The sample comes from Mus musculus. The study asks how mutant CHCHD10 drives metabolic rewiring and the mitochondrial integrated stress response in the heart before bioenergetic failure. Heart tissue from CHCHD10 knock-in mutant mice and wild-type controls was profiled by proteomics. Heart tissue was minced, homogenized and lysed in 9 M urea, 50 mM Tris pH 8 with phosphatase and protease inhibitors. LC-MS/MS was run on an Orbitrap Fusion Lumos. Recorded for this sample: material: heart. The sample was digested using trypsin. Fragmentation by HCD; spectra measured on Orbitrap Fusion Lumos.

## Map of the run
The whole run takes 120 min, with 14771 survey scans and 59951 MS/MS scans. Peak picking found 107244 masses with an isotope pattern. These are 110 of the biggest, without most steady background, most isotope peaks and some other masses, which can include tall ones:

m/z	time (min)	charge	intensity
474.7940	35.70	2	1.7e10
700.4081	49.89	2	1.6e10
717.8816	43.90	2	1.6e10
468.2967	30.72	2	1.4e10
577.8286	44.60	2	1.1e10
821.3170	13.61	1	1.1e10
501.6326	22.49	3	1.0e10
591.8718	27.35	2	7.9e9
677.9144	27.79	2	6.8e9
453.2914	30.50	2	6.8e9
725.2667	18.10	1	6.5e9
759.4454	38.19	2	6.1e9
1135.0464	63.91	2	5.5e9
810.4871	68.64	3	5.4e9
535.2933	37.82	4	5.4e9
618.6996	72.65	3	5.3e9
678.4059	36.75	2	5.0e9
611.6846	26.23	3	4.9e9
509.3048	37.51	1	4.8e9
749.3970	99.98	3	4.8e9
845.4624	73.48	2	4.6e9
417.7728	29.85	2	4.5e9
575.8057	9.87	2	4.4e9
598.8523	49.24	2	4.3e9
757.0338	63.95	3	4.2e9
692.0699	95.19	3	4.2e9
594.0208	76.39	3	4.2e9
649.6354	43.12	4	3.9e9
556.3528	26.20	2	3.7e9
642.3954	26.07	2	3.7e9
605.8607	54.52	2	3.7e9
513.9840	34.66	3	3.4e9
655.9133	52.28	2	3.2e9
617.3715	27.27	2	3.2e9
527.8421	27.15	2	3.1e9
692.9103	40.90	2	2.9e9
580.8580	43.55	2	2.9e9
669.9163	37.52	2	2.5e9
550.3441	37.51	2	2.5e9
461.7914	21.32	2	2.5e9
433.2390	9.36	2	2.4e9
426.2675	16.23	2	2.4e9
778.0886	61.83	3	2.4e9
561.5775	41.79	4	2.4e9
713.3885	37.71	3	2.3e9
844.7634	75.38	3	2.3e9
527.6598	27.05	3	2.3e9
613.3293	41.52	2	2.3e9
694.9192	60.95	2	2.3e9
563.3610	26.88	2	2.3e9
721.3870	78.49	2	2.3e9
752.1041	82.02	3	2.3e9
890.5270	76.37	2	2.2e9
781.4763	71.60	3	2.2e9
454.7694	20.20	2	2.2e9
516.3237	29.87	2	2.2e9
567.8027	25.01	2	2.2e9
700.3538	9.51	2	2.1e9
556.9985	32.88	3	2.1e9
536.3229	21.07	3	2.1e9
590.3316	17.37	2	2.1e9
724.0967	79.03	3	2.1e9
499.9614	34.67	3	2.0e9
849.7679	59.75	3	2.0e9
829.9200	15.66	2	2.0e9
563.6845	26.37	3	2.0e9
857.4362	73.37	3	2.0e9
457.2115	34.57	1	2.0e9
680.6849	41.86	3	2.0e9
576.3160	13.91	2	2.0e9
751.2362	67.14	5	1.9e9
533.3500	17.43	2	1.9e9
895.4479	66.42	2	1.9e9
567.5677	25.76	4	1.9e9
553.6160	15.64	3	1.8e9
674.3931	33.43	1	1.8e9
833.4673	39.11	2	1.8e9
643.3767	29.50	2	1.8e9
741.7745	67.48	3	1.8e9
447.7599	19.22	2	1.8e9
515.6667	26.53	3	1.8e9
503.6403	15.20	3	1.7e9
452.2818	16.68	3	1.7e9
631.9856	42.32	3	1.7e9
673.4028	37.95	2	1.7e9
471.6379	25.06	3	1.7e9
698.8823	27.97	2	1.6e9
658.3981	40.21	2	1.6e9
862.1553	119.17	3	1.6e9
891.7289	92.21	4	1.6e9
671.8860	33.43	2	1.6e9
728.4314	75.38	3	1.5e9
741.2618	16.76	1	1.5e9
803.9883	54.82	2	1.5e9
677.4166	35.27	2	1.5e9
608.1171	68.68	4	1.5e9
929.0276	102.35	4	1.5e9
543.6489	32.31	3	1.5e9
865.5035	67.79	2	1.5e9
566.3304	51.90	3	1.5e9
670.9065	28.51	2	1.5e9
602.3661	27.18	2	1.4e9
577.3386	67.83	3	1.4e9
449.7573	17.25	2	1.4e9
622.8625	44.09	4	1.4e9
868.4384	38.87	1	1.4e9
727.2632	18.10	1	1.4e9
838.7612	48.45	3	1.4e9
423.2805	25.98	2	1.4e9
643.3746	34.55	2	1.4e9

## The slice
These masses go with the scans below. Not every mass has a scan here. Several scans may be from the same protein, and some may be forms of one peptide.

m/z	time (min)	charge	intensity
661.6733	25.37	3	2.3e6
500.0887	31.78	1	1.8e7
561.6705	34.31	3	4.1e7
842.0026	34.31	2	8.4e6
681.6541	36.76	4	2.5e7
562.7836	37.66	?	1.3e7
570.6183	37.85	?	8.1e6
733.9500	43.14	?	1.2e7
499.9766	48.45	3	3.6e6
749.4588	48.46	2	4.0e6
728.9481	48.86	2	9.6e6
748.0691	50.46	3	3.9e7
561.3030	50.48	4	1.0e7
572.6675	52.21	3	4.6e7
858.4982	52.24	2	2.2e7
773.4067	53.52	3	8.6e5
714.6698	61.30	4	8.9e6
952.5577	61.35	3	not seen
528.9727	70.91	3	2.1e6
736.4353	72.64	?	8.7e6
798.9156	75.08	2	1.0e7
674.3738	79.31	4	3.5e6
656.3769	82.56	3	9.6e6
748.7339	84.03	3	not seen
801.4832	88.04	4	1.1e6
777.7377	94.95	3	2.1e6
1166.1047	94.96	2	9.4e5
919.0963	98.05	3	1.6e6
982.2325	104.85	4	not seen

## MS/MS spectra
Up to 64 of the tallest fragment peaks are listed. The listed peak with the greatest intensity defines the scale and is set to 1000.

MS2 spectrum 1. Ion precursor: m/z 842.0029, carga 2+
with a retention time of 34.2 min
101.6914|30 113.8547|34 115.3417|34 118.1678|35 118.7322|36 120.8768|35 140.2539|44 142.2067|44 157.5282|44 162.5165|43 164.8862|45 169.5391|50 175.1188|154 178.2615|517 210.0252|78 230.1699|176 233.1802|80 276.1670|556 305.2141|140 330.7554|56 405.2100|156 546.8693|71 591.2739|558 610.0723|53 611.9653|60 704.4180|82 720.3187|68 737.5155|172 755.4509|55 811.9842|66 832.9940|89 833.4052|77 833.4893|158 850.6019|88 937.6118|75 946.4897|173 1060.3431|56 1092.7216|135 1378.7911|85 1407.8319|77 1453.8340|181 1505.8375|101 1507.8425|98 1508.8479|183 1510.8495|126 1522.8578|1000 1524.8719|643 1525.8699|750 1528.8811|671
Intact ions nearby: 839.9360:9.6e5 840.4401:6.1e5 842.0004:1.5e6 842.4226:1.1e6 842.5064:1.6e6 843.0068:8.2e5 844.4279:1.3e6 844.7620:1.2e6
Call: [TMTpro]-K[TMTpro]LLEGEETR, firm, 99%
From: Neurofilament medium polypeptide (Nefm, P08553) (or a close relative)
Identified fragments: 591.2739 (y5); 276.1670 (y2); 946.4897 (y8); 737.5155 (b1); 833.4893 (precursor-17(2+)); 405.2100 (y3); 175.1188 (y1); 305.2141 (whole tag); 1092.7216 (b4); 832.9940 (precursor-18(2+)); 850.6019 (b2); 704.4180 (b7(2+)); 1407.8319 (b7); 833.4052 (y7); 546.8693 (b4(2+)); 720.3187 (y6)

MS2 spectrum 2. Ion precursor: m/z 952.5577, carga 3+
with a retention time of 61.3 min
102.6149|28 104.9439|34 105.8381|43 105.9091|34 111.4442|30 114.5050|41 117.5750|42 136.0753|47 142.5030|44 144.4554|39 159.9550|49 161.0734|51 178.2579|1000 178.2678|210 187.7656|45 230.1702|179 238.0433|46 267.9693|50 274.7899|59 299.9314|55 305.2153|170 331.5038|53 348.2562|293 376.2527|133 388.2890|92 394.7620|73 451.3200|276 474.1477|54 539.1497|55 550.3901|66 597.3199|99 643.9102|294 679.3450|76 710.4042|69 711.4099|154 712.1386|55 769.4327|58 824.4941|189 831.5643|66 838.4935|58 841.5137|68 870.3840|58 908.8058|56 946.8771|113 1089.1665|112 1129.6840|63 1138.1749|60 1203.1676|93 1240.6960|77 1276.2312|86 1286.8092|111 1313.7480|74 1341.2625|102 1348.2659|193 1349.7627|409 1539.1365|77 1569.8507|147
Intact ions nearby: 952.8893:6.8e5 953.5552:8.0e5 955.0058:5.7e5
Call: [TMTpro]-AMGDTEIK[TMTpro]DGERLPLAVK[TMTpro], good, 90%
From: Coatomer subunit beta' (Copb2, O55029)
Identified fragments: 643.9102 (y9(2+)); 348.2562 (a1); 451.3200 (y1); 305.2153 (whole tag); 1569.8507 (b9); 376.2527 (b1); 946.8771 (precursor-17(3+)); 1089.1665 (y14(2+)); 1286.8092 (y9); 1203.1676 (b17(2+)); 1240.6960 (y17(2+)); 679.3450 (b4); 550.3901 (y2); 831.5643 (y5); 1138.1749 (y15-17(2+))

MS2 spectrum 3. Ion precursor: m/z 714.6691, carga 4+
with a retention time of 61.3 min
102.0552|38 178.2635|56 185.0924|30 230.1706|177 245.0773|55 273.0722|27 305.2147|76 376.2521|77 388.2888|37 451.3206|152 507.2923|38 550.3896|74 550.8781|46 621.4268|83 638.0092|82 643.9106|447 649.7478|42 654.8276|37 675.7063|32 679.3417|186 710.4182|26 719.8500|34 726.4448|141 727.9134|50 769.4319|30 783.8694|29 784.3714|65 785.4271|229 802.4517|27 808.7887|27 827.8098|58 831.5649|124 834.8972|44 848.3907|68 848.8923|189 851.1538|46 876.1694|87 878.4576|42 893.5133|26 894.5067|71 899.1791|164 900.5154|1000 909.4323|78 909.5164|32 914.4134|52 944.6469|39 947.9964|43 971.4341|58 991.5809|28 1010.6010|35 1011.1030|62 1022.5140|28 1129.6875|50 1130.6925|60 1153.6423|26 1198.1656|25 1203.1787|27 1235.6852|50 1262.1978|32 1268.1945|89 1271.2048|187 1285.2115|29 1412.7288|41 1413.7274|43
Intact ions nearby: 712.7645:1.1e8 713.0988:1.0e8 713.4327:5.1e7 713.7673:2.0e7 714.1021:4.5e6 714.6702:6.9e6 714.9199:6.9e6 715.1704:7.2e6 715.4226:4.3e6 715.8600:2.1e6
Same neutral mass as scan 2, at another charge and at about the same time. The peaks in common include scan 2's b1, b4, b17(2+), y1, y2, y5 and y9(2+).
Call: [TMTpro]-AMGDTEIK[TMTpro]DGERLPLAVK[TMTpro], firm, 99%
From: Coatomer subunit beta' (Copb2, O55029)
Identified fragments: 643.9106 (y9(2+)); 785.4271 (b9(2+)); 679.3417 (b4); 451.3206 (y1); 726.4448 (y14(3+)); 831.5649 (y5); 621.4268 (y3); 638.0092 (b12(3+)); 909.4323 (b6); 376.2521 (b1); 305.2147 (whole tag); 550.3896 (y2); 727.9134 (b8(2+)); 550.8781 (y7(2+)); 947.9964 (b12-17(2+)); 649.7478 (y12(3+)); 878.4576 (b11(2+)); 944.6469 (y6); 102.0552 (E immonium); 507.2923 (b2); 675.7063 (b13(3+)); 769.4319 (b16(3+)); 1022.5140 (b7); 802.4517 (b17(3+)); 1203.1787 (b17(2+)); 1153.6423 (b16(2+)); 710.4182 (precursor-17(4+))

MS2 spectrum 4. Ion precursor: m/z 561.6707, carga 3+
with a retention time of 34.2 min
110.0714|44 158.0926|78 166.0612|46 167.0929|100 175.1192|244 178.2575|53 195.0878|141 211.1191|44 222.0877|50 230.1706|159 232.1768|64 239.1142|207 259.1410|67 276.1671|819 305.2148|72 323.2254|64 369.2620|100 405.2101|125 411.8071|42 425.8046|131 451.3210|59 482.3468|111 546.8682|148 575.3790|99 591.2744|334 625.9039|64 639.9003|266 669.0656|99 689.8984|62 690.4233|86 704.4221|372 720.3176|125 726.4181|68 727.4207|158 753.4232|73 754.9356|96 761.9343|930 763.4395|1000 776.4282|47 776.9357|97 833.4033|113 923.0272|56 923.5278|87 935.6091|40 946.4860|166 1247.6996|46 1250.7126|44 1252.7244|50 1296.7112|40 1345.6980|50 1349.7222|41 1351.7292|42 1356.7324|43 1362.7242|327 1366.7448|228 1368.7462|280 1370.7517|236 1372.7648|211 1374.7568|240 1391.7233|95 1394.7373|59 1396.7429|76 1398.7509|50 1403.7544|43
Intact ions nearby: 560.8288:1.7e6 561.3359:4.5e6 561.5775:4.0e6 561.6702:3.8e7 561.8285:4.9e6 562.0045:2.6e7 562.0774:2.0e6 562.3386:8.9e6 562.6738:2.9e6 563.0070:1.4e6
Same neutral mass as scan 1, in a different charge state and at about the same time. The peaks in common include scan 1's b7(2+), y1, y2, y3, y5, y6, y7 and y8.
Call: [TMTpro]-K[TMTpro]LLEGEETR, firm, 99%
From: Neurofilament medium polypeptide (Nefm, P08553) (or a close relative)
Identified fragments: 276.1671 (y2); 704.4221 (b7(2+)); 591.2744 (y5); 639.9003 (b6(2+)); 175.1192 (y1); 946.4860 (y8); 546.8682 (b4(2+)); 425.8046 (b2(2+)); 405.2101 (y3); 720.3176 (y6); 833.4033 (y7); 482.3468 (b3(2+)); 369.2620 (b1(2+)); 575.3790 (b5(2+)); 158.0926 (y1-17); 305.2148 (whole tag); 259.1410 (y2-17)

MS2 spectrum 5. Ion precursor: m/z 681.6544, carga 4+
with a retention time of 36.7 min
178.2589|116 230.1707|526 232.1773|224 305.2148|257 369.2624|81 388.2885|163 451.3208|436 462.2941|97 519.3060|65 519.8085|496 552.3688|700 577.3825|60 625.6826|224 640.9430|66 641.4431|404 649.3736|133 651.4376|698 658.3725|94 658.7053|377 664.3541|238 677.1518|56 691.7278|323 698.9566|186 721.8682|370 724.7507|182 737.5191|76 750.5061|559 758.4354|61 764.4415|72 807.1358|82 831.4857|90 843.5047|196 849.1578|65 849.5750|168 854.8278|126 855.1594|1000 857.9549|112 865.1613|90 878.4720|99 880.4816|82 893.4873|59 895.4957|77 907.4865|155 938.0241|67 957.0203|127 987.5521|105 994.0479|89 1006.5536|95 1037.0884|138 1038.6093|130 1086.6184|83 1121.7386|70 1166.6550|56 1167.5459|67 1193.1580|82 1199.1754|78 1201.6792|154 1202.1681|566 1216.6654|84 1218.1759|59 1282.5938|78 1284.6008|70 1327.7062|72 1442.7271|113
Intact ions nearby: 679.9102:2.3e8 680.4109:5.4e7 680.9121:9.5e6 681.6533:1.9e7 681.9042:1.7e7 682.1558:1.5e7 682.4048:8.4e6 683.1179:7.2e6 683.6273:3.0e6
Call: [TMTpro]-K[TMTpro]GEDSSDDK[TMTpro]VVVTK[TMTpro], firm, 99%
From: Neurofilament medium polypeptide (Nefm, P08553)
Identified fragments: 552.3688 (y2); 651.4376 (y3); 750.5061 (y4); 519.8085 (b4(2+)); 451.3208 (y1); 641.4431 (y6(2+)); 658.7053 (b10(3+)); 721.8682 (b8(2+)); 691.7278 (b11(3+)); 305.2148 (whole tag); 664.3541 (b7(2+)); 625.6826 (b9(3+)); 843.5047 (y10(2+)); 698.9566 (y7(2+)); 724.7507 (b12(3+)); 849.5750 (y5); 1037.0884 (b11(2+)); 1038.6093 (b4); 957.0203 (y12-17(2+)); 1442.7271 (b8); 987.5521 (b10(2+)); 462.2941 (b3(2+)); 994.0479 (y13(2+)); 1086.6184 (b12(2+)); 369.2624 (b1(2+)); 737.5191 (b1); 1327.7062 (b7); 938.0241 (b9(2+)); 758.4354 (b13(3+)); 677.1518 (precursor-18(4+))

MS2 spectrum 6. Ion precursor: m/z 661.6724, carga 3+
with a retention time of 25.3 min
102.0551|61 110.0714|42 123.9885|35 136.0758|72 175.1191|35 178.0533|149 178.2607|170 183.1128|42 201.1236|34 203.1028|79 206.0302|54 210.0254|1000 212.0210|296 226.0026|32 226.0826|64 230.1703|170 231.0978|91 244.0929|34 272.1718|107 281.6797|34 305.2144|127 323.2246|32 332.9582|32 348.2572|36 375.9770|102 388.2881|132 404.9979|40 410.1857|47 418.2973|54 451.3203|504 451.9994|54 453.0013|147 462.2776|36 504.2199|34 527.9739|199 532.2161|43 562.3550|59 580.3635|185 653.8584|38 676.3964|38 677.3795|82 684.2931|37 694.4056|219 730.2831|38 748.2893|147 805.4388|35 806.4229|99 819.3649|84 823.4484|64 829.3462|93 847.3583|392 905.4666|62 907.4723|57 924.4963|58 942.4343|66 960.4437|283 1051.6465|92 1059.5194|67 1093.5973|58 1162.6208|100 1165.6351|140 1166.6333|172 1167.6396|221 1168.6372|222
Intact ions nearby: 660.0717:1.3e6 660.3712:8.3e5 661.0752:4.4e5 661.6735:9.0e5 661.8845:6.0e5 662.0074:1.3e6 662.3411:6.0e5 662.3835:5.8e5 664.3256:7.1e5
Call: YGSSHTDVIVTENEK[TMTpro], firm, 99%
From: Delta-1-pyrroline-5-carboxylate synthase (Aldh18a1, Q9Z110)
Identified fragments: 451.3203 (y1); 847.3583 (b8); 960.4437 (b9); 694.4056 (y3); 580.3635 (y2); 748.2893 (b7); 305.2144 (whole tag); 806.4229 (y4-17); 829.3462 (b8-18); 819.3649 (a8); 677.3795 (y3-17); 136.0758 (Y immonium); 1059.5194 (b10); 942.4343 (b9-18); 823.4484 (y4); 102.0551 (E immonium); 562.3550 (y2-18); 924.4963 (y5); 907.4723 (y5-17); 532.2161 (b5); 110.0714 (H immonium); 676.3964 (y3-18); 730.2831 (b7-18); 805.4388 (y4-18); 281.6797 (y2-18(2+)); 504.2199 (a5)

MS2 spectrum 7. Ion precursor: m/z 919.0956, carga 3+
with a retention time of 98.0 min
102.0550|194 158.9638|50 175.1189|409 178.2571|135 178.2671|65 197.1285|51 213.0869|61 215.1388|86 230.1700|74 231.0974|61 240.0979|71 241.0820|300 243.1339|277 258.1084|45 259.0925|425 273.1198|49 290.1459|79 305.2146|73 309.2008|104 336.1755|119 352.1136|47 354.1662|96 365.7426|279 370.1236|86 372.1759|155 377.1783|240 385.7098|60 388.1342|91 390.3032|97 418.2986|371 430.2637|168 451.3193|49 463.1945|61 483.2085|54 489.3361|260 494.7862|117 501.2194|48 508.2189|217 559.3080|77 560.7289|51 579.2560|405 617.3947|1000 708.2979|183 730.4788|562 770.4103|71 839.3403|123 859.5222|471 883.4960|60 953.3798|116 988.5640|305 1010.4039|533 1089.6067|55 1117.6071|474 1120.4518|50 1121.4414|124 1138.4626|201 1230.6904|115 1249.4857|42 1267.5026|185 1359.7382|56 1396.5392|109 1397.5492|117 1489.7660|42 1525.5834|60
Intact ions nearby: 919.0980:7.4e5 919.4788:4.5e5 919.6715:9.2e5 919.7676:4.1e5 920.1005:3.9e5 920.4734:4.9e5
Call: [TMTpro]-IAQLEEELEEEQGNMEAMSDR, firm, 99%
From: Myosin-11 (Myh11, O08638)
Identified fragments: 617.3947 (b3); 730.4788 (b4); 1010.4039 (y9); 1117.6071 (b7); 859.5222 (b5); 259.0925 (int(EE)); 175.1189 (y1); 579.2560 (y5); 418.2986 (b1); 988.5640 (b6); 241.0820 (int(EE-18)); 243.1339 (int(LE)); 489.3361 (b2); 377.1783 (y3); 508.2189 (y4); 1138.4626 (y10); 102.0550 (E immonium); 1267.5026 (y11); 708.2979 (y6); 372.1759 (int(LEE)); 1121.4414 (y10-17); 839.3403 (y7); 1397.5492 (y12 13C); 953.3798 (y8); 1230.6904 (b8); 1396.5392 (y12); 390.3032 (a1); 354.1662 (int(LEE-18)); 388.1342 (int(EEE)); 215.1388 (int(LE-28)); 370.1236 (int(EEE-18)); 290.1459 (y2); 305.2146 (whole tag); 240.0979 (int(EQ-18)); 231.0974 (int(EE-28)); 1525.5834 (y13); 1359.7382 (b9); 1089.6067 (a7); 560.7289 (y10-18(2+)); 1120.4518 (y10-18); 273.1198 (y2-17); 501.2194 (int(LEEE)); 258.1084 (int(EQ)); 1249.4857 (y11-18)

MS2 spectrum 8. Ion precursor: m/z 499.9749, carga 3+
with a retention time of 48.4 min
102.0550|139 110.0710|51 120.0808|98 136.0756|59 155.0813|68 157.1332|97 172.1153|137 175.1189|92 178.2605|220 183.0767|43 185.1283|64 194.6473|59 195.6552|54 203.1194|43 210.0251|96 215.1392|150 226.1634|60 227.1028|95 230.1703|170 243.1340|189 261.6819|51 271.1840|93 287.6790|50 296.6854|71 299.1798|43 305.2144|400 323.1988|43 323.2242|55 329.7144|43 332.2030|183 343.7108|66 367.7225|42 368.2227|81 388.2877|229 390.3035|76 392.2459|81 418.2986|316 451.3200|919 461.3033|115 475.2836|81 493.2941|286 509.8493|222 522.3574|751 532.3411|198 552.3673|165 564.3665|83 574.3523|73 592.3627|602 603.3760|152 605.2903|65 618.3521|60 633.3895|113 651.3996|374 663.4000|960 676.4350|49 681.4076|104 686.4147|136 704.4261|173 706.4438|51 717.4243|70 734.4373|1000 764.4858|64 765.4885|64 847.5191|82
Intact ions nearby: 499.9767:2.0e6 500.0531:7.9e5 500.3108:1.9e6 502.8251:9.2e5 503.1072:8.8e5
Call: [TMTpro]-STVAALEAK[TMTpro], firm, 99%
From: Myosin-11 (Myh11, O08638)
Identified fragments: 734.4373 (b5); 663.4000 (b4); 451.3200 (y1); 522.3574 (y2); 592.3627 (b3); 305.2144 (whole tag); 651.3996 (y3); 493.2941 (b2); 243.1340 (int(LE)); 215.1392 (int(LE-28)); 102.0550 (E immonium); 633.3895 (y3-18); 157.1332 (int(AL-28)); 564.3665 (a3); 847.5191 (b6); 475.2836 (b2-18); 392.2459 (b1); 574.3523 (b3-18); 764.4858 (y4); 185.1283 (int(AL)); 226.1634 (y1(2+)); 261.6819 (y2(2+)); 706.4438 (a5)

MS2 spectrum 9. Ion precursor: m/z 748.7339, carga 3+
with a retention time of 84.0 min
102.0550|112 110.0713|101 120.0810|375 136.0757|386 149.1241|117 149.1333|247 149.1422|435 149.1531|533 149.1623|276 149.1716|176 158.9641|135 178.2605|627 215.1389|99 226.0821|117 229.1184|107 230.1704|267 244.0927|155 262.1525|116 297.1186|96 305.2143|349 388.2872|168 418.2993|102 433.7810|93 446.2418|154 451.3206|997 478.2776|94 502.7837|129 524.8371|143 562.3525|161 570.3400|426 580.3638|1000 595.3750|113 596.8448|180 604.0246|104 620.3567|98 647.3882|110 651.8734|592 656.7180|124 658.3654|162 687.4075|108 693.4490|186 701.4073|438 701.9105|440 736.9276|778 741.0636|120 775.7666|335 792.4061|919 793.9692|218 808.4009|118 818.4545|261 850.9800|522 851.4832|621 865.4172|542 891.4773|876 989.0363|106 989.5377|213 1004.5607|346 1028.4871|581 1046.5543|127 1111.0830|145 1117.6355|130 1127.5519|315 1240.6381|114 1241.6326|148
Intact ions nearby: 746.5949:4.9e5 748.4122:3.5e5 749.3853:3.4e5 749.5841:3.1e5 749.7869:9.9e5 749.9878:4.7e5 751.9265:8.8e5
Call: [TMTpro]-ISDGDVILVYGC[Carbamidomethyl]SSLVSR, firm, 99%
From: Translation initiation factor eIF2B subunit delta (Eif2b4, Q61749)
Identified fragments: 792.4061 (b5); 891.4773 (b6); 1028.4871 (y9); 865.4172 (y8); 136.0757 (Y immonium); 305.2143 (whole tag); 1004.5607 (b7); 1127.5519 (y10); 1241.6326 (y11 13C); 1117.6355 (b8); 808.4009 (y7); 262.1525 (y2); 1240.6381 (y11); 418.2993 (b1); 620.3567 (b3)

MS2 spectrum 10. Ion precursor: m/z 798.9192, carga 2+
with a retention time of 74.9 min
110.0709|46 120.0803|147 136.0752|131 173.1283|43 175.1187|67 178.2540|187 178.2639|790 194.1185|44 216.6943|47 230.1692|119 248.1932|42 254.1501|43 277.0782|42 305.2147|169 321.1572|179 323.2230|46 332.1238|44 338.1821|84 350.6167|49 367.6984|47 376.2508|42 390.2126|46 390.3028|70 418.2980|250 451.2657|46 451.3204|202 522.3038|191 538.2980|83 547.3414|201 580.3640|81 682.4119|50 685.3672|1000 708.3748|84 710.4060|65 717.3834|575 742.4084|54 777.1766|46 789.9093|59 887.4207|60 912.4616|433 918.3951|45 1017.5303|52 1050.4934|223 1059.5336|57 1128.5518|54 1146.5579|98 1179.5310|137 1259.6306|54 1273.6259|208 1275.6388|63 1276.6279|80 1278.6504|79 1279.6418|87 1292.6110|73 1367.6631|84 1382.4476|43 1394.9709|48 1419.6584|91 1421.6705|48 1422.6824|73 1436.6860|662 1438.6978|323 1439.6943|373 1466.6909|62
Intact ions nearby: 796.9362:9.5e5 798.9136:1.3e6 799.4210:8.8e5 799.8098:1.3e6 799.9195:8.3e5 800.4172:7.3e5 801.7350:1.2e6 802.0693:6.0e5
Call: [TMTpro]-LEYSDFSIRY, firm, 99%
From: Acylphosphatase-2 (Acyp2, P56375)
Identified fragments: 685.3672 (y5); 912.4616 (b5); 418.2980 (b1); 1050.4934 (y8); 547.3414 (b2); 321.1572 (y2-17); 305.2147 (whole tag); 120.0803 (F immonium); 1179.5310 (y9); 136.0752 (Y immonium); 1146.5579 (b7); 338.1821 (y2); 708.3748 (b9(2+)); 538.2980 (y4); 390.3028 (a1); 710.4060 (b3); 887.4207 (y7); 789.9093 (precursor-18(2+)); 1059.5336 (b6); 1128.5518 (b7-18); 682.4119 (a3); 451.2657 (y3)

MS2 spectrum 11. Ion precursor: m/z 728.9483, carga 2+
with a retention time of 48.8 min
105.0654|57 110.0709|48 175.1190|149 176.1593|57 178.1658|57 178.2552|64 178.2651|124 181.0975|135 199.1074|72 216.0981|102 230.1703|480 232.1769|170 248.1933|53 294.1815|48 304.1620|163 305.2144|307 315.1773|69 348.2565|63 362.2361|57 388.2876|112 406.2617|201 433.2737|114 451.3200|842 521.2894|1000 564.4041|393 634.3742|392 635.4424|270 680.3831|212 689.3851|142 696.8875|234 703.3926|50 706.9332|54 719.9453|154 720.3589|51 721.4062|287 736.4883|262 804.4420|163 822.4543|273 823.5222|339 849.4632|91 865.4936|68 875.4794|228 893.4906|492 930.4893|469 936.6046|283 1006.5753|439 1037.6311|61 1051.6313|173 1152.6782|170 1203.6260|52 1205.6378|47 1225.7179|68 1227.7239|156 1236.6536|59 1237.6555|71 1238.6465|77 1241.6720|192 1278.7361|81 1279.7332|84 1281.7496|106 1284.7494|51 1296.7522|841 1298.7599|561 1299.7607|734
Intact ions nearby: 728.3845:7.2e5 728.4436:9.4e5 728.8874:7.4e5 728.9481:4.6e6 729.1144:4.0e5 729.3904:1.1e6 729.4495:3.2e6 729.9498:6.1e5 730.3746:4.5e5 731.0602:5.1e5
Call: [TMTpro]-TDISTALK[TMTpro], firm, 98%
From: Neurofilament medium polypeptide (Nefm, P08553)
Identified fragments: 521.2894 (b2); 451.3200 (y1); 893.4906 (b6); 1006.5753 (b7); 564.4041 (y2); 634.3742 (b3); 823.5222 (y5); 305.2144 (whole tag); 721.4062 (b4); 936.6046 (y6); 822.4543 (b5); 635.4424 (y3); 736.4883 (y4); 875.4794 (b6-18); 406.2617 (b1); 1051.6313 (y7); 804.4420 (b5-18); 719.9453 (precursor-18(2+)); 865.4936 (a6); 703.3926 (b4-18)

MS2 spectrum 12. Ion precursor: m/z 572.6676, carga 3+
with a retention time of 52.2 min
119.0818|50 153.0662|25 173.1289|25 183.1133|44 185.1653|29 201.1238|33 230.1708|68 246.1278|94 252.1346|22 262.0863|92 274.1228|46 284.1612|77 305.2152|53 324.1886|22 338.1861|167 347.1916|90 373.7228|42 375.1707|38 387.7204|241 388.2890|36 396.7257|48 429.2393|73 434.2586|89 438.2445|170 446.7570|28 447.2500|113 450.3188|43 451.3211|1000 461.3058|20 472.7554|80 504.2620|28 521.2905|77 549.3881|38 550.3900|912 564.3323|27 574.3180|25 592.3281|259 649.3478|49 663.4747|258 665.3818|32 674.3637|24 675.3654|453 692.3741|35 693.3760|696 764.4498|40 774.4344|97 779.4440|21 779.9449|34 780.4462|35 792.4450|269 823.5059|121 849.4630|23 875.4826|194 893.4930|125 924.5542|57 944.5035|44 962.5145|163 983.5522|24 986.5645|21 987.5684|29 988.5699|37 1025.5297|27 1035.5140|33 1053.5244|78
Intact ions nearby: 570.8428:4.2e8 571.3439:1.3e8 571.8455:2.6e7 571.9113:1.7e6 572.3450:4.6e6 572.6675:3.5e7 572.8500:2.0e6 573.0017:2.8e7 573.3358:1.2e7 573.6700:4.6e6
Call: [TMTpro]-ESATVTC[Carbamidomethyl]LVK[TMTpro], firm, 99%
From: Immunoglobulin heavy constant mu (Ighm, P01872)
Identified fragments: 451.3211 (y1); 550.3900 (y2); 693.3760 (b4); 675.3654 (b4-18); 792.4450 (b5); 592.3281 (b3); 663.4747 (y3); 875.4826 (b6-18); 893.4930 (b6); 823.5059 (y4); 774.4344 (b5-18); 246.1278 (int(C[Carbamidomethyl]L-28)); 262.0863 (int(TC[Carbamidomethyl])); 434.2586 (b1); 1053.5244 (b7); 521.2905 (b2); 924.5542 (y5); 305.2152 (whole tag); 274.1228 (int(C[Carbamidomethyl]L)); 183.1133 (int(TV-18)); 764.4498 (a5); 375.1707 (int(TC[Carbamidomethyl]L)); 201.1238 (int(TV)); 1035.5140 (b7-18); 665.3818 (a4); 564.3323 (a3); 1025.5297 (a7); 574.3180 (b3-18); 173.1289 (int(TV-28))

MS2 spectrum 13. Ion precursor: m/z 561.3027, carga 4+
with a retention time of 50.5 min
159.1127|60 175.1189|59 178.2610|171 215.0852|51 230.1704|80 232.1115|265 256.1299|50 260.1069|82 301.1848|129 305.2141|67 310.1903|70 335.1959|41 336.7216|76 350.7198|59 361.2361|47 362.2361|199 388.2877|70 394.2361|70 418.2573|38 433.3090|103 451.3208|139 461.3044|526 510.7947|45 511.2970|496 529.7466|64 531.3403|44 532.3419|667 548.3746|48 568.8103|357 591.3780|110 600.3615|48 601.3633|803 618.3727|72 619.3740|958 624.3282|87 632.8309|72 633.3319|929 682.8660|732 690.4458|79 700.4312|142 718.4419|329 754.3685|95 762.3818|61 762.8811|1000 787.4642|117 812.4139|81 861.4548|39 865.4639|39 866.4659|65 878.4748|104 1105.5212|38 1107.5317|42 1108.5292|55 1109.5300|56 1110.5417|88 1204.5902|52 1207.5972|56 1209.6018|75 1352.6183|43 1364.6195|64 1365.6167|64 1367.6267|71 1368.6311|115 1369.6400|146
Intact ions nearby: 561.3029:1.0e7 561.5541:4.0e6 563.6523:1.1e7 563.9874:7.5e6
Call: [TMTpro]-GVASVC[Carbamidomethyl]VEDWNNRK[TMTpro], firm, 99%
From: Immunoglobulin heavy constant mu (Ighm, P01872)
Identified fragments: 762.8811 (y9(2+)); 619.3740 (b4); 633.3319 (y7(2+)); 601.3633 (b4-18); 682.8660 (y8(2+)); 532.3419 (b3); 461.3044 (b2); 511.2970 (y5(2+)); 568.8103 (y6(2+)); 718.4419 (b5); 232.1115 (int(VC[Carbamidomethyl]-28)); 362.2361 (b1); 700.4312 (b5-18); 451.3208 (y1); 591.3780 (a4); 878.4748 (b6); 433.3090 (a2); 754.3685 (y9-17(2+)); 624.3282 (y7-18(2+)); 260.1069 (int(VC[Carbamidomethyl])); 812.4139 (y10(2+)); 690.4458 (a5); 305.2141 (whole tag); 361.2361 (y3(2+)); 418.2573 (y4(2+))

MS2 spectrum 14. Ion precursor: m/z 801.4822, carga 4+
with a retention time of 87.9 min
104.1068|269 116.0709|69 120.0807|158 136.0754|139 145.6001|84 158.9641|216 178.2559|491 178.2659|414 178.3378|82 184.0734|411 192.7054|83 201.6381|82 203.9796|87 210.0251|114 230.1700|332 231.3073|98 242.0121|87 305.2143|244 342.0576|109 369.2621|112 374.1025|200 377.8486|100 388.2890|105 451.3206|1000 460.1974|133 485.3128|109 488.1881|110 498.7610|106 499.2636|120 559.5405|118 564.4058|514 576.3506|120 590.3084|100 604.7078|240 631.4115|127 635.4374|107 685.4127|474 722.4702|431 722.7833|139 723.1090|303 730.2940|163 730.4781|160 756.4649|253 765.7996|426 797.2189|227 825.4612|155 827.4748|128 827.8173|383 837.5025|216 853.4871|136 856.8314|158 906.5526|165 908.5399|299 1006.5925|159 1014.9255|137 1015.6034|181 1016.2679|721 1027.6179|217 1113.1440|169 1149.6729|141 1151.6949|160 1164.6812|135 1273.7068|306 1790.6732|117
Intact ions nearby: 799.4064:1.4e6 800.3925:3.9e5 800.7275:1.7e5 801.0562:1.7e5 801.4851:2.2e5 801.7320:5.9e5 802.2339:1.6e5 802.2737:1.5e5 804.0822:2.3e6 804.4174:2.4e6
Call: [TMTpro]-K[TMTpro]LEGDLK[TMTpro]DLELQADSAIK[TMTpro], firm, 99%
From: Myosin-11 (Myh11, O08638)
Identified fragments: 451.3206 (y1); 564.4058 (y2); 685.4127 (b10(3+)); 722.4702 (y4); 765.7996 (b12(3+)); 827.8173 (b14(3+)); 723.1090 (b11(3+)); 908.5399 (y6); 305.2143 (whole tag); 604.7078 (b8(3+)); 797.2189 (precursor-17(4+)); 1027.6179 (b10(2+)); 837.5025 (y5); 906.5526 (b8(2+)); 1151.6949 (b5); 856.8314 (b15(3+)); 1149.6729 (y8); 576.3506 (b5(2+)); 369.2621 (b1(2+)); 635.4374 (y3)

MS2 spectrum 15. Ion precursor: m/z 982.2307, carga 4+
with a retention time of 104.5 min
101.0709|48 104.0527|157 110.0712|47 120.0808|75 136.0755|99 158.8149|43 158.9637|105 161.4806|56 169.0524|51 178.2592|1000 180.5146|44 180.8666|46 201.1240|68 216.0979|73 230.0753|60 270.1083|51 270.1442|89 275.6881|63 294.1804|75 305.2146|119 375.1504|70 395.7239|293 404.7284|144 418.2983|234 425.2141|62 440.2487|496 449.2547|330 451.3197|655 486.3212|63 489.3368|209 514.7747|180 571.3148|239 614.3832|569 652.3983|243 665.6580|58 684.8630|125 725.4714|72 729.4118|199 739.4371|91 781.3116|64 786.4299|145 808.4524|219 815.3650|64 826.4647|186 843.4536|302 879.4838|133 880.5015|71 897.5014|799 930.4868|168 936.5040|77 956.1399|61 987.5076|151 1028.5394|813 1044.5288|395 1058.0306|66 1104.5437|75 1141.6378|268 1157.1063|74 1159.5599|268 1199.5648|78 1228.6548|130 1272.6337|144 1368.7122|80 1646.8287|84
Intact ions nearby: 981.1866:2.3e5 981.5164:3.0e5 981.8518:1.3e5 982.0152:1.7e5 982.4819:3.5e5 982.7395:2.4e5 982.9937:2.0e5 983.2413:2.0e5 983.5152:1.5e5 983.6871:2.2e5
Call: [TMTpro]-LAYSSAMLSSAESSLDFSQSSSLLN[Deamidated]GGSGGDYK[TMTpro], firm, 99%
From: Neurofilament medium polypeptide (Nefm, P08553)
Identified fragments: 1028.5394 (b7); 897.5014 (b6); 451.3197 (y1); 614.3832 (y2); 1044.5288 (y8); 843.4536 (y5); 1159.5599 (y9); 652.3983 (b3); 418.2983 (b1); 808.4524 (b5-18); 489.3368 (b2); 729.4118 (y3); 826.4647 (b5); 930.4868 (y6); 104.0527 (M immonium); 987.5076 (y7); 786.4299 (y4); 1272.6337 (y10); 879.4838 (b6-18); 1228.6548 (b9); 305.2146 (whole tag); 136.0755 (Y immonium); 739.4371 (b4); 1646.8287 (y14); 1368.7122 (b11-18); 120.0808 (F immonium); 216.0979 (int(SQ)); 375.1504 (int(SSAE)); 201.1240 (int(LS)); 230.0753 (int(N[Deamidated]GG)); 101.0709 (Q immonium)

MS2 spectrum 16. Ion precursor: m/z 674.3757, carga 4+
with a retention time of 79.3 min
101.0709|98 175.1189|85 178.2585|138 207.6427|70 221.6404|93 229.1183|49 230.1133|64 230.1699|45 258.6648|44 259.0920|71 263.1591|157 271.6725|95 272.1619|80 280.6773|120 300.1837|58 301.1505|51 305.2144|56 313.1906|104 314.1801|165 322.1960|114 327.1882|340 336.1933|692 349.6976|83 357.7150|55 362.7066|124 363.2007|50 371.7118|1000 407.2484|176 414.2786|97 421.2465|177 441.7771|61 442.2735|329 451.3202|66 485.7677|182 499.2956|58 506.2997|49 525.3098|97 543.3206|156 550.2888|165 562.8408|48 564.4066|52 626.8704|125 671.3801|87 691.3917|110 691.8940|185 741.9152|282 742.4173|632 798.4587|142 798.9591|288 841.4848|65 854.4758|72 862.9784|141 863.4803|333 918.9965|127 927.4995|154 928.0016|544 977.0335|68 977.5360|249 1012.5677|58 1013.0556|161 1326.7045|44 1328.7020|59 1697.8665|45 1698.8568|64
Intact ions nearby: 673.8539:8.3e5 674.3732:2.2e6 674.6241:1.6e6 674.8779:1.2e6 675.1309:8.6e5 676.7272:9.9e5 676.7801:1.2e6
Call: [TMTpro]-HTQAVEELTEQLEQFK[TMTpro]R, firm, 99%
From: Myosin-11 (Myh11, O08638)
Identified fragments: 371.7118 (b4(2+)); 336.1933 (b3(2+)); 742.4173 (b4); 327.1882 (b3-18(2+)); 442.2735 (b1); 741.9152 (y9(2+)); 691.8940 (y8(2+) 13C); 485.7677 (b6(2+)); 421.2465 (b5(2+)); 550.2888 (b7(2+)); 263.1591 (b2-18(2+)); 543.3206 (b2); 927.4995 (y12(2+)); 798.4587 (y10(2+)); 862.9784 (y11(2+)); 626.8704 (y7(2+)); 362.7066 (b4-18(2+)); 691.3917 (y8(2+)); 101.0709 (Q immonium); 525.3098 (b2-18); 414.2786 (a1); 221.6404 (b1(2+)); 671.3801 (b3); 175.1189 (y1); 272.1619 (b2(2+)); 259.0920 (int(EE)); 977.0335 (y13(2+)); 841.4848 (b5); 230.1133 (int(TQ)); 441.7771 (y4(2+)); 305.2144 (whole tag); 301.1505 (int(TQA)); 363.2007 (b4-17(2+)); 506.2997 (y5(2+)); 229.1183 (int(VE)); 562.8408 (y6(2+))

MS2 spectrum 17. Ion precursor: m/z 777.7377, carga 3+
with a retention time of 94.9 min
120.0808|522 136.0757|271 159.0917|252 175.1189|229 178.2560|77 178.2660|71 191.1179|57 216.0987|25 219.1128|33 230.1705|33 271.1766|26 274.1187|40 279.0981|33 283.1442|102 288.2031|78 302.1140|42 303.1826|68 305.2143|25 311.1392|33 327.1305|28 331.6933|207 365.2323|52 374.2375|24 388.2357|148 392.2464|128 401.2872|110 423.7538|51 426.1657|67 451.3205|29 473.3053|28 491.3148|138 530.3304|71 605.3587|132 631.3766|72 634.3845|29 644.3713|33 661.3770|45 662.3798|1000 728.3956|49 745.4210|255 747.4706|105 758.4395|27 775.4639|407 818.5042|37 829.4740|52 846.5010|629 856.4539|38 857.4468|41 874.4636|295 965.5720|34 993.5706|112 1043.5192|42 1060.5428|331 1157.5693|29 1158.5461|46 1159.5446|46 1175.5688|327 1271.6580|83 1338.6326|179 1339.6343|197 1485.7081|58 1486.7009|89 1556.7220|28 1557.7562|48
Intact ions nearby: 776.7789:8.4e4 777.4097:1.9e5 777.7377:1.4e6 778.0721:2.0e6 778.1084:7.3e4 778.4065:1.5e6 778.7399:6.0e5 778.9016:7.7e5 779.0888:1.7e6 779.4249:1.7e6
Call: [TMTpro]-SVNGLAFYDWENTELIR, firm, 99%
From: Coatomer subunit beta' (Copb2, O55029)
Identified fragments: 662.3798 (b4); 846.5010 (b6); 120.0808 (F immonium); 775.4639 (b5); 1060.5428 (y8); 1175.5688 (y9); 874.4636 (y7); 136.0757 (Y immonium); 745.4210 (y6); 159.0917 (W immonium); 175.1189 (y1); 1339.6343 (y10 13C); 1338.6326 (y10); 491.3148 (b2); 605.3587 (b3); 392.2464 (b1); 993.5706 (b7); 401.2872 (y3); 747.4706 (a5); 283.1442 (int(FY-28)); 1486.7009 (y11 13C); 1271.6580 (b9); 288.2031 (y2); 631.3766 (y5); 530.3304 (y4); 426.1657 (int(FYD)); 1485.7081 (y11); 191.1179 (int(AF-28)); 829.4740 (b6-17); 728.3956 (y6-17); 1159.5446 (y9-17 13C); 1158.5461 (y9-17); 1043.5192 (y8-17); 302.1140 (int(DW)); 274.1187 (int(DW-28)); 856.4539 (y7-18); 818.5042 (a6); 965.5720 (a7); 644.3713 (b4-18); 279.0981 (int(YD)); 311.1392 (int(FY)); 219.1128 (int(AF)); 1157.5693 (y9-18); 634.3845 (a4); 473.3053 (b2-18); 758.4395 (b5-17); 271.1766 (y2-17); 305.2143 (whole tag); 216.0987 (int(NT))

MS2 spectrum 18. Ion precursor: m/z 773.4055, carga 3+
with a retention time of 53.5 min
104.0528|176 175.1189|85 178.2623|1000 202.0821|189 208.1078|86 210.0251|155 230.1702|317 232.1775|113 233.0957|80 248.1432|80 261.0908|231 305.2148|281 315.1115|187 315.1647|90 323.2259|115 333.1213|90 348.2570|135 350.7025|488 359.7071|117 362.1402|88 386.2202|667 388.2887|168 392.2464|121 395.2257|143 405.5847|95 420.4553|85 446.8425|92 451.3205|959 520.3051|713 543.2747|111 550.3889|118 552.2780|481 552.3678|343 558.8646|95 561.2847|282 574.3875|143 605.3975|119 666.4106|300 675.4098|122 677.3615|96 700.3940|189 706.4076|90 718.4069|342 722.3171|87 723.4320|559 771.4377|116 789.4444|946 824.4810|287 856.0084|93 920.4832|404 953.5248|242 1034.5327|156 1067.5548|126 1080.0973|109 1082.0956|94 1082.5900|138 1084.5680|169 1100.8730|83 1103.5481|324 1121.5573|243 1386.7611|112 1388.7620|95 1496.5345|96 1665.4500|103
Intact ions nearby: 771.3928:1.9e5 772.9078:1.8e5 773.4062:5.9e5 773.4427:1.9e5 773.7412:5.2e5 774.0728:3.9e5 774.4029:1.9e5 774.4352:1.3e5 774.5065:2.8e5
Call: [TMTpro]-SQPTAMNSIMETGNTK[TMTpro], firm, 99%
From: Pleiotropic regulator 1 (Plrg1, Q922V4)
Identified fragments: 451.3205 (y1); 789.4444 (b5); 520.3051 (b2); 723.4320 (y4); 920.4832 (b6); 552.3678 (y2); 718.4069 (b4); 1103.5481 (b8-18); 666.4106 (y3); 824.4810 (y5); 305.2148 (whole tag); 1121.5573 (b8); 953.5248 (y6); 261.0908 (int(ME)); 202.0821 (int(NS)); 700.3940 (b4-18); 315.1115 (int(MNS-18)); 104.0528 (M immonium); 1084.5680 (y7); 1034.5327 (b7); 392.2464 (b1); 771.4377 (b5-18); 333.1213 (int(MNS)); 706.4076 (y4-17); 315.1647 (int(NSI)); 362.1402 (int(MET)); 233.0957 (int(ME-28))

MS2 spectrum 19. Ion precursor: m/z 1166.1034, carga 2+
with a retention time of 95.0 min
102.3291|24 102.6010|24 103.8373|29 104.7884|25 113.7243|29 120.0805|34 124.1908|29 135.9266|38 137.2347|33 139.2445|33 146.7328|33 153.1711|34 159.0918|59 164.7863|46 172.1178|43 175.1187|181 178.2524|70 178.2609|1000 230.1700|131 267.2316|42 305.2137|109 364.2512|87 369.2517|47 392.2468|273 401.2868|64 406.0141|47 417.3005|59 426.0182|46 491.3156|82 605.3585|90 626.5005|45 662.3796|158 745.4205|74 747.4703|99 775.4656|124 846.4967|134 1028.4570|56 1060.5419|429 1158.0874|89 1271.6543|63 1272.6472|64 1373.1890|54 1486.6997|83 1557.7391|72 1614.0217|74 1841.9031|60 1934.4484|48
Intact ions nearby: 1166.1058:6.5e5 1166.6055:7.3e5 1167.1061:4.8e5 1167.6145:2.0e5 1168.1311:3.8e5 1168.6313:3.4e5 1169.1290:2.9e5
The same neutral mass as scan 17, in a different charge state and at about the same time. Shared peaks include scan 17's b4, b5, b6, b9, y1, y3, y6 and y8.
Call: [TMTpro]-SVNGLAFYDWENTELIR, firm, 99%
From: Coatomer subunit beta' (Copb2, O55029)
Identified fragments: 1060.5419 (y8); 392.2468 (b1); 175.1187 (y1); 662.3796 (b4); 846.4967 (b6); 775.4656 (b5); 305.2137 (whole tag); 747.4703 (a5); 605.3585 (b3); 364.2512 (a1); 491.3156 (b2); 745.4205 (y6); 1272.6472 (b9 13C); 401.2868 (y3); 1271.6543 (b9); 159.0918 (W immonium); 120.0805 (F immonium)

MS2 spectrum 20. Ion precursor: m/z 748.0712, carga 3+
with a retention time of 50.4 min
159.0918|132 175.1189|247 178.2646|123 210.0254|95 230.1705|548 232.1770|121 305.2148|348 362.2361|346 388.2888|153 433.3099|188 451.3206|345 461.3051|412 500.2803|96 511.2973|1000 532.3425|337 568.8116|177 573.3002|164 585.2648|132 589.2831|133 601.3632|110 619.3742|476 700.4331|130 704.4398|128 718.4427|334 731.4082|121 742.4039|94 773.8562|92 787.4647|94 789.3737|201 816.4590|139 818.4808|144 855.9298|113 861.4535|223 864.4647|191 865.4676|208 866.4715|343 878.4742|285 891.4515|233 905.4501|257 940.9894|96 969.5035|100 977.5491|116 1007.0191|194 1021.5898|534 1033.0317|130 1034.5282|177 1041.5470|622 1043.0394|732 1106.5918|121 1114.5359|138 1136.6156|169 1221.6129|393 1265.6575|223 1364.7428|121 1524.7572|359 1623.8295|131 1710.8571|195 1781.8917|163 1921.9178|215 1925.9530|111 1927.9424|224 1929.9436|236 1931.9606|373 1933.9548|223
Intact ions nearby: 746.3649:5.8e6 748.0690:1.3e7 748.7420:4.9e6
The same neutral mass as scan 13, in a different charge state and at about the same time. The peaks in common include scan 13's b2, b3, b4, b5, b6, y1, y5(2+) and y6(2+).
Call: [TMTpro]-GVASVC[Carbamidomethyl]VEDWNNRK[TMTpro], firm, 99%
From: Immunoglobulin heavy constant mu (Ighm, P01872)
Identified fragments: 511.2973 (y5(2+)); 1021.5898 (y5); 619.3742 (b4); 461.3051 (b2); 1221.6129 (b9); 1524.7572 (y9); 305.2148 (whole tag); 362.2361 (b1); 451.3206 (y1); 532.3425 (b3); 718.4427 (b5); 878.4742 (b6); 891.4515 (y12(2+)); 1265.6575 (y7); 1710.8571 (y11); 433.3099 (a2); 568.8116 (y6(2+)); 1136.6156 (y6); 1781.8917 (y12); 818.4808 (y4-17); 159.0918 (W immonium); 1623.8295 (y10); 700.4331 (b5-18); 704.4398 (y3-17); 1106.5918 (b8); 977.5491 (b7); 855.9298 (y11(2+)); 601.3632 (b4-18); 940.9894 (y13(2+))

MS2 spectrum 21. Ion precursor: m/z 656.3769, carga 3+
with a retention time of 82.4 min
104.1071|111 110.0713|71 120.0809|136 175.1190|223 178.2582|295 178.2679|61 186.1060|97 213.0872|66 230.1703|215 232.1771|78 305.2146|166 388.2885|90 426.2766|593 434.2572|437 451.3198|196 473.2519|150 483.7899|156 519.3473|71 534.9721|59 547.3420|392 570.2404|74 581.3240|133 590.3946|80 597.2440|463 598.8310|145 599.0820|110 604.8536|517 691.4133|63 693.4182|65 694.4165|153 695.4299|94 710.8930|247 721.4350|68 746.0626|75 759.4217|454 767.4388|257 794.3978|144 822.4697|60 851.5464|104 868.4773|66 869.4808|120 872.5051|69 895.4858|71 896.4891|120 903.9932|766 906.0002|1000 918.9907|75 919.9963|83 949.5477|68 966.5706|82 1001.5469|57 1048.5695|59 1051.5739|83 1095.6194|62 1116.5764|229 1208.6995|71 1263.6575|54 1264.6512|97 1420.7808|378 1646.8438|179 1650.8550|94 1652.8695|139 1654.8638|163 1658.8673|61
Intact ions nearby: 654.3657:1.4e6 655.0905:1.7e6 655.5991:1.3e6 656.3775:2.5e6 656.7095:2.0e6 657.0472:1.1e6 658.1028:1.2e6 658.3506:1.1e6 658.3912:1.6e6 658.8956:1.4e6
Call: [TMTpro]-ELPDLEDLMK[TMTpro]R, firm, 99%
From: Glyoxalase domain-containing protein 4 (Glod4, Q9CPV4)
Identified fragments: 426.2766 (y4(2+)); 604.8536 (y7(2+)); 759.4217 (b4); 434.2572 (b1); 547.3420 (b2); 1420.7808 (y9); 767.4388 (y10(2+)); 710.8930 (y9(2+)); 1116.5764 (b7); 175.1190 (y1); 305.2146 (whole tag); 483.7899 (y5(2+)); 851.5464 (y4); 966.5706 (y5); 590.3946 (y2-17); 570.2404 (int(PDLED)); 1208.6995 (y7); 519.3473 (a2); 872.5051 (b5); 949.5477 (y5-17); 721.4350 (y3-17); 213.0872 (int(PD)); 1095.6194 (y6); 1001.5469 (b6)

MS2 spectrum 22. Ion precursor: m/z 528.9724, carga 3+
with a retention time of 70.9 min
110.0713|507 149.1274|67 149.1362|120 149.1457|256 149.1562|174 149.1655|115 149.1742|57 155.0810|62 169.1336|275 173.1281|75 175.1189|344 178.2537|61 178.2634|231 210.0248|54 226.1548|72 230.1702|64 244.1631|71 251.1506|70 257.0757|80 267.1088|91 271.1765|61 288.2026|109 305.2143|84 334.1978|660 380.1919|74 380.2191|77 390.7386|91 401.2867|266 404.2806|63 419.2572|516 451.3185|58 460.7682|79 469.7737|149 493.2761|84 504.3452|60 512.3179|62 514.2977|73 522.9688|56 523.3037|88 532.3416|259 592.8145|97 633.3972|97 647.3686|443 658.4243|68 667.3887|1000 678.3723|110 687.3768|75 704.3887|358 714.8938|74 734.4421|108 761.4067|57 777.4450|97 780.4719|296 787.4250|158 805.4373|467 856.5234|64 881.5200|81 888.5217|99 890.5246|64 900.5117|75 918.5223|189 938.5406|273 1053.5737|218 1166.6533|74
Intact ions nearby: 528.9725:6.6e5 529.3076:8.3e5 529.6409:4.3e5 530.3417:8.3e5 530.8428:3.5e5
Call: [TMTpro]-NLN[Deamidated]GTLHELLR, firm, 99%
From: Delta-1-pyrroline-5-carboxylate synthase (Aldh18a1, Q9Z110)
Identified fragments: 667.3887 (y5); 334.1978 (y5(2+)); 419.2572 (b1); 110.0713 (H immonium); 805.4373 (b5); 647.3686 (b3); 704.3887 (b4); 175.1189 (y1); 780.4719 (y6); 938.5406 (y8); 401.2867 (y3); 532.3416 (b2); 1053.5737 (y9); 918.5223 (b6); 787.4250 (b5-18); 469.7737 (y8(2+)); 288.2026 (y2); 777.4450 (a5); 592.8145 (b8(2+)); 390.7386 (y6(2+)); 267.1088 (int(HE)); 523.3037 (precursor-18(3+) 13C); 305.2143 (whole tag); 493.2761 (int(LHEL)); 881.5200 (y7); 460.7682 (y8-18(2+)); 900.5117 (b6-18); 380.1919 (int(LHE)); 1166.6533 (y10); 251.1506 (int(LH)); 890.5246 (a6); 512.3179 (y4-18); 271.1765 (y2-17); 504.3452 (a2); 522.9688 (precursor-18(3+))

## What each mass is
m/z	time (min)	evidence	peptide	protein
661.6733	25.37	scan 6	YGSSHTDVIVTENEK[TMTpro]	Aldh18a1
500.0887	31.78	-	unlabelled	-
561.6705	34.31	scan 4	[TMTpro]-K[TMTpro]LLEGEETR	Nefm (or a close relative)
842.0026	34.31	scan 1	[TMTpro]-K[TMTpro]LLEGEETR	Nefm (or a close relative)
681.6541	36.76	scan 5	[TMTpro]-K[TMTpro]GEDSSDDK[TMTpro]VVVTK[TMTpro]	Nefm
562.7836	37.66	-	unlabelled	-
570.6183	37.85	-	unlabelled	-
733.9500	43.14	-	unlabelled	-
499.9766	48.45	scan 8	[TMTpro]-STVAALEAK[TMTpro]	Myh11
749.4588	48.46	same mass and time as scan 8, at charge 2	[TMTpro]-STVAALEAK[TMTpro]	Myh11
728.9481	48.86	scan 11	[TMTpro]-TDISTALK[TMTpro]	Nefm
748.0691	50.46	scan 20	[TMTpro]-GVASVC[Carbamidomethyl]VEDWNNRK[TMTpro]	Ighm
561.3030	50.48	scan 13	[TMTpro]-GVASVC[Carbamidomethyl]VEDWNNRK[TMTpro]	Ighm
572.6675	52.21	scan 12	[TMTpro]-ESATVTC[Carbamidomethyl]LVK[TMTpro]	Ighm
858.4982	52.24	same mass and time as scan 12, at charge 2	[TMTpro]-ESATVTC[Carbamidomethyl]LVK[TMTpro]	Ighm
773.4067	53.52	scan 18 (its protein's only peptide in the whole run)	[TMTpro]-SQPTAMNSIMETGNTK[TMTpro]	Plrg1 (rests on one peptide)
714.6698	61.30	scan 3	[TMTpro]-AMGDTEIK[TMTpro]DGERLPLAVK[TMTpro]	Copb2
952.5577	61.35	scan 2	[TMTpro]-AMGDTEIK[TMTpro]DGERLPLAVK[TMTpro]	Copb2
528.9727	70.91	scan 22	[TMTpro]-NLN[Deamidated]GTLHELLR	Aldh18a1
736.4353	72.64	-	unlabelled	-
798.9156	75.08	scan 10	[TMTpro]-LEYSDFSIRY	Acyp2
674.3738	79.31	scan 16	[TMTpro]-HTQAVEELTEQLEQFK[TMTpro]R	Myh11
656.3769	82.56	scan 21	[TMTpro]-ELPDLEDLMK[TMTpro]R	Glod4
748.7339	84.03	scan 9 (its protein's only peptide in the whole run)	[TMTpro]-ISDGDVILVYGC[Carbamidomethyl]SSLVSR	Eif2b4 (rests on one peptide)
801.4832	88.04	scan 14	[TMTpro]-K[TMTpro]LEGDLK[TMTpro]DLELQADSAIK[TMTpro]	Myh11
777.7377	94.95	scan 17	[TMTpro]-SVNGLAFYDWENTELIR	Copb2
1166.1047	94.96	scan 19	[TMTpro]-SVNGLAFYDWENTELIR	Copb2
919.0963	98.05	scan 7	[TMTpro]-IAQLEEELEEEQGNMEAMSDR	Myh11
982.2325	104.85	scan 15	[TMTpro]-LAYSSAMLSSAESSLDFSQSSSLLN[Deamidated]GGSGGDYK[TMTpro]	Nefm

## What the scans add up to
- Scans 1, 4, 5, 11 and 15: 4 peptides of Neurofilament medium polypeptide (Nefm, P08553). These scans cover residues 61-93, 262-269, 401-409 and 775-788 of its 848 residues. 1 of the peptides could also come from a close relative.
- Scans 2, 3, 17 and 19: 2 peptides of Coatomer subunit beta' (Copb2, O55029). These scans cover residues 329-346 and 443-459 of its 905 residues.
- Scans 6 and 22: 2 peptides of Delta-1-pyrroline-5-carboxylate synthase (Aldh18a1, Q9Z110). These scans cover residues 202-212 and 691-705 of its 795 residues.
- Scans 7, 8, 14 and 16: 4 peptides of Myosin-11 (Myh11, O08638). These scans cover residues 1201-1217, 1621-1638, 1738-1758 and 1814-1822 of its 1972 residues.
- Scans 12, 13 and 20: 2 peptides of Immunoglobulin heavy constant mu (Ighm, P01872). These scans cover residues 287-300 and 346-355 of its 454 residues.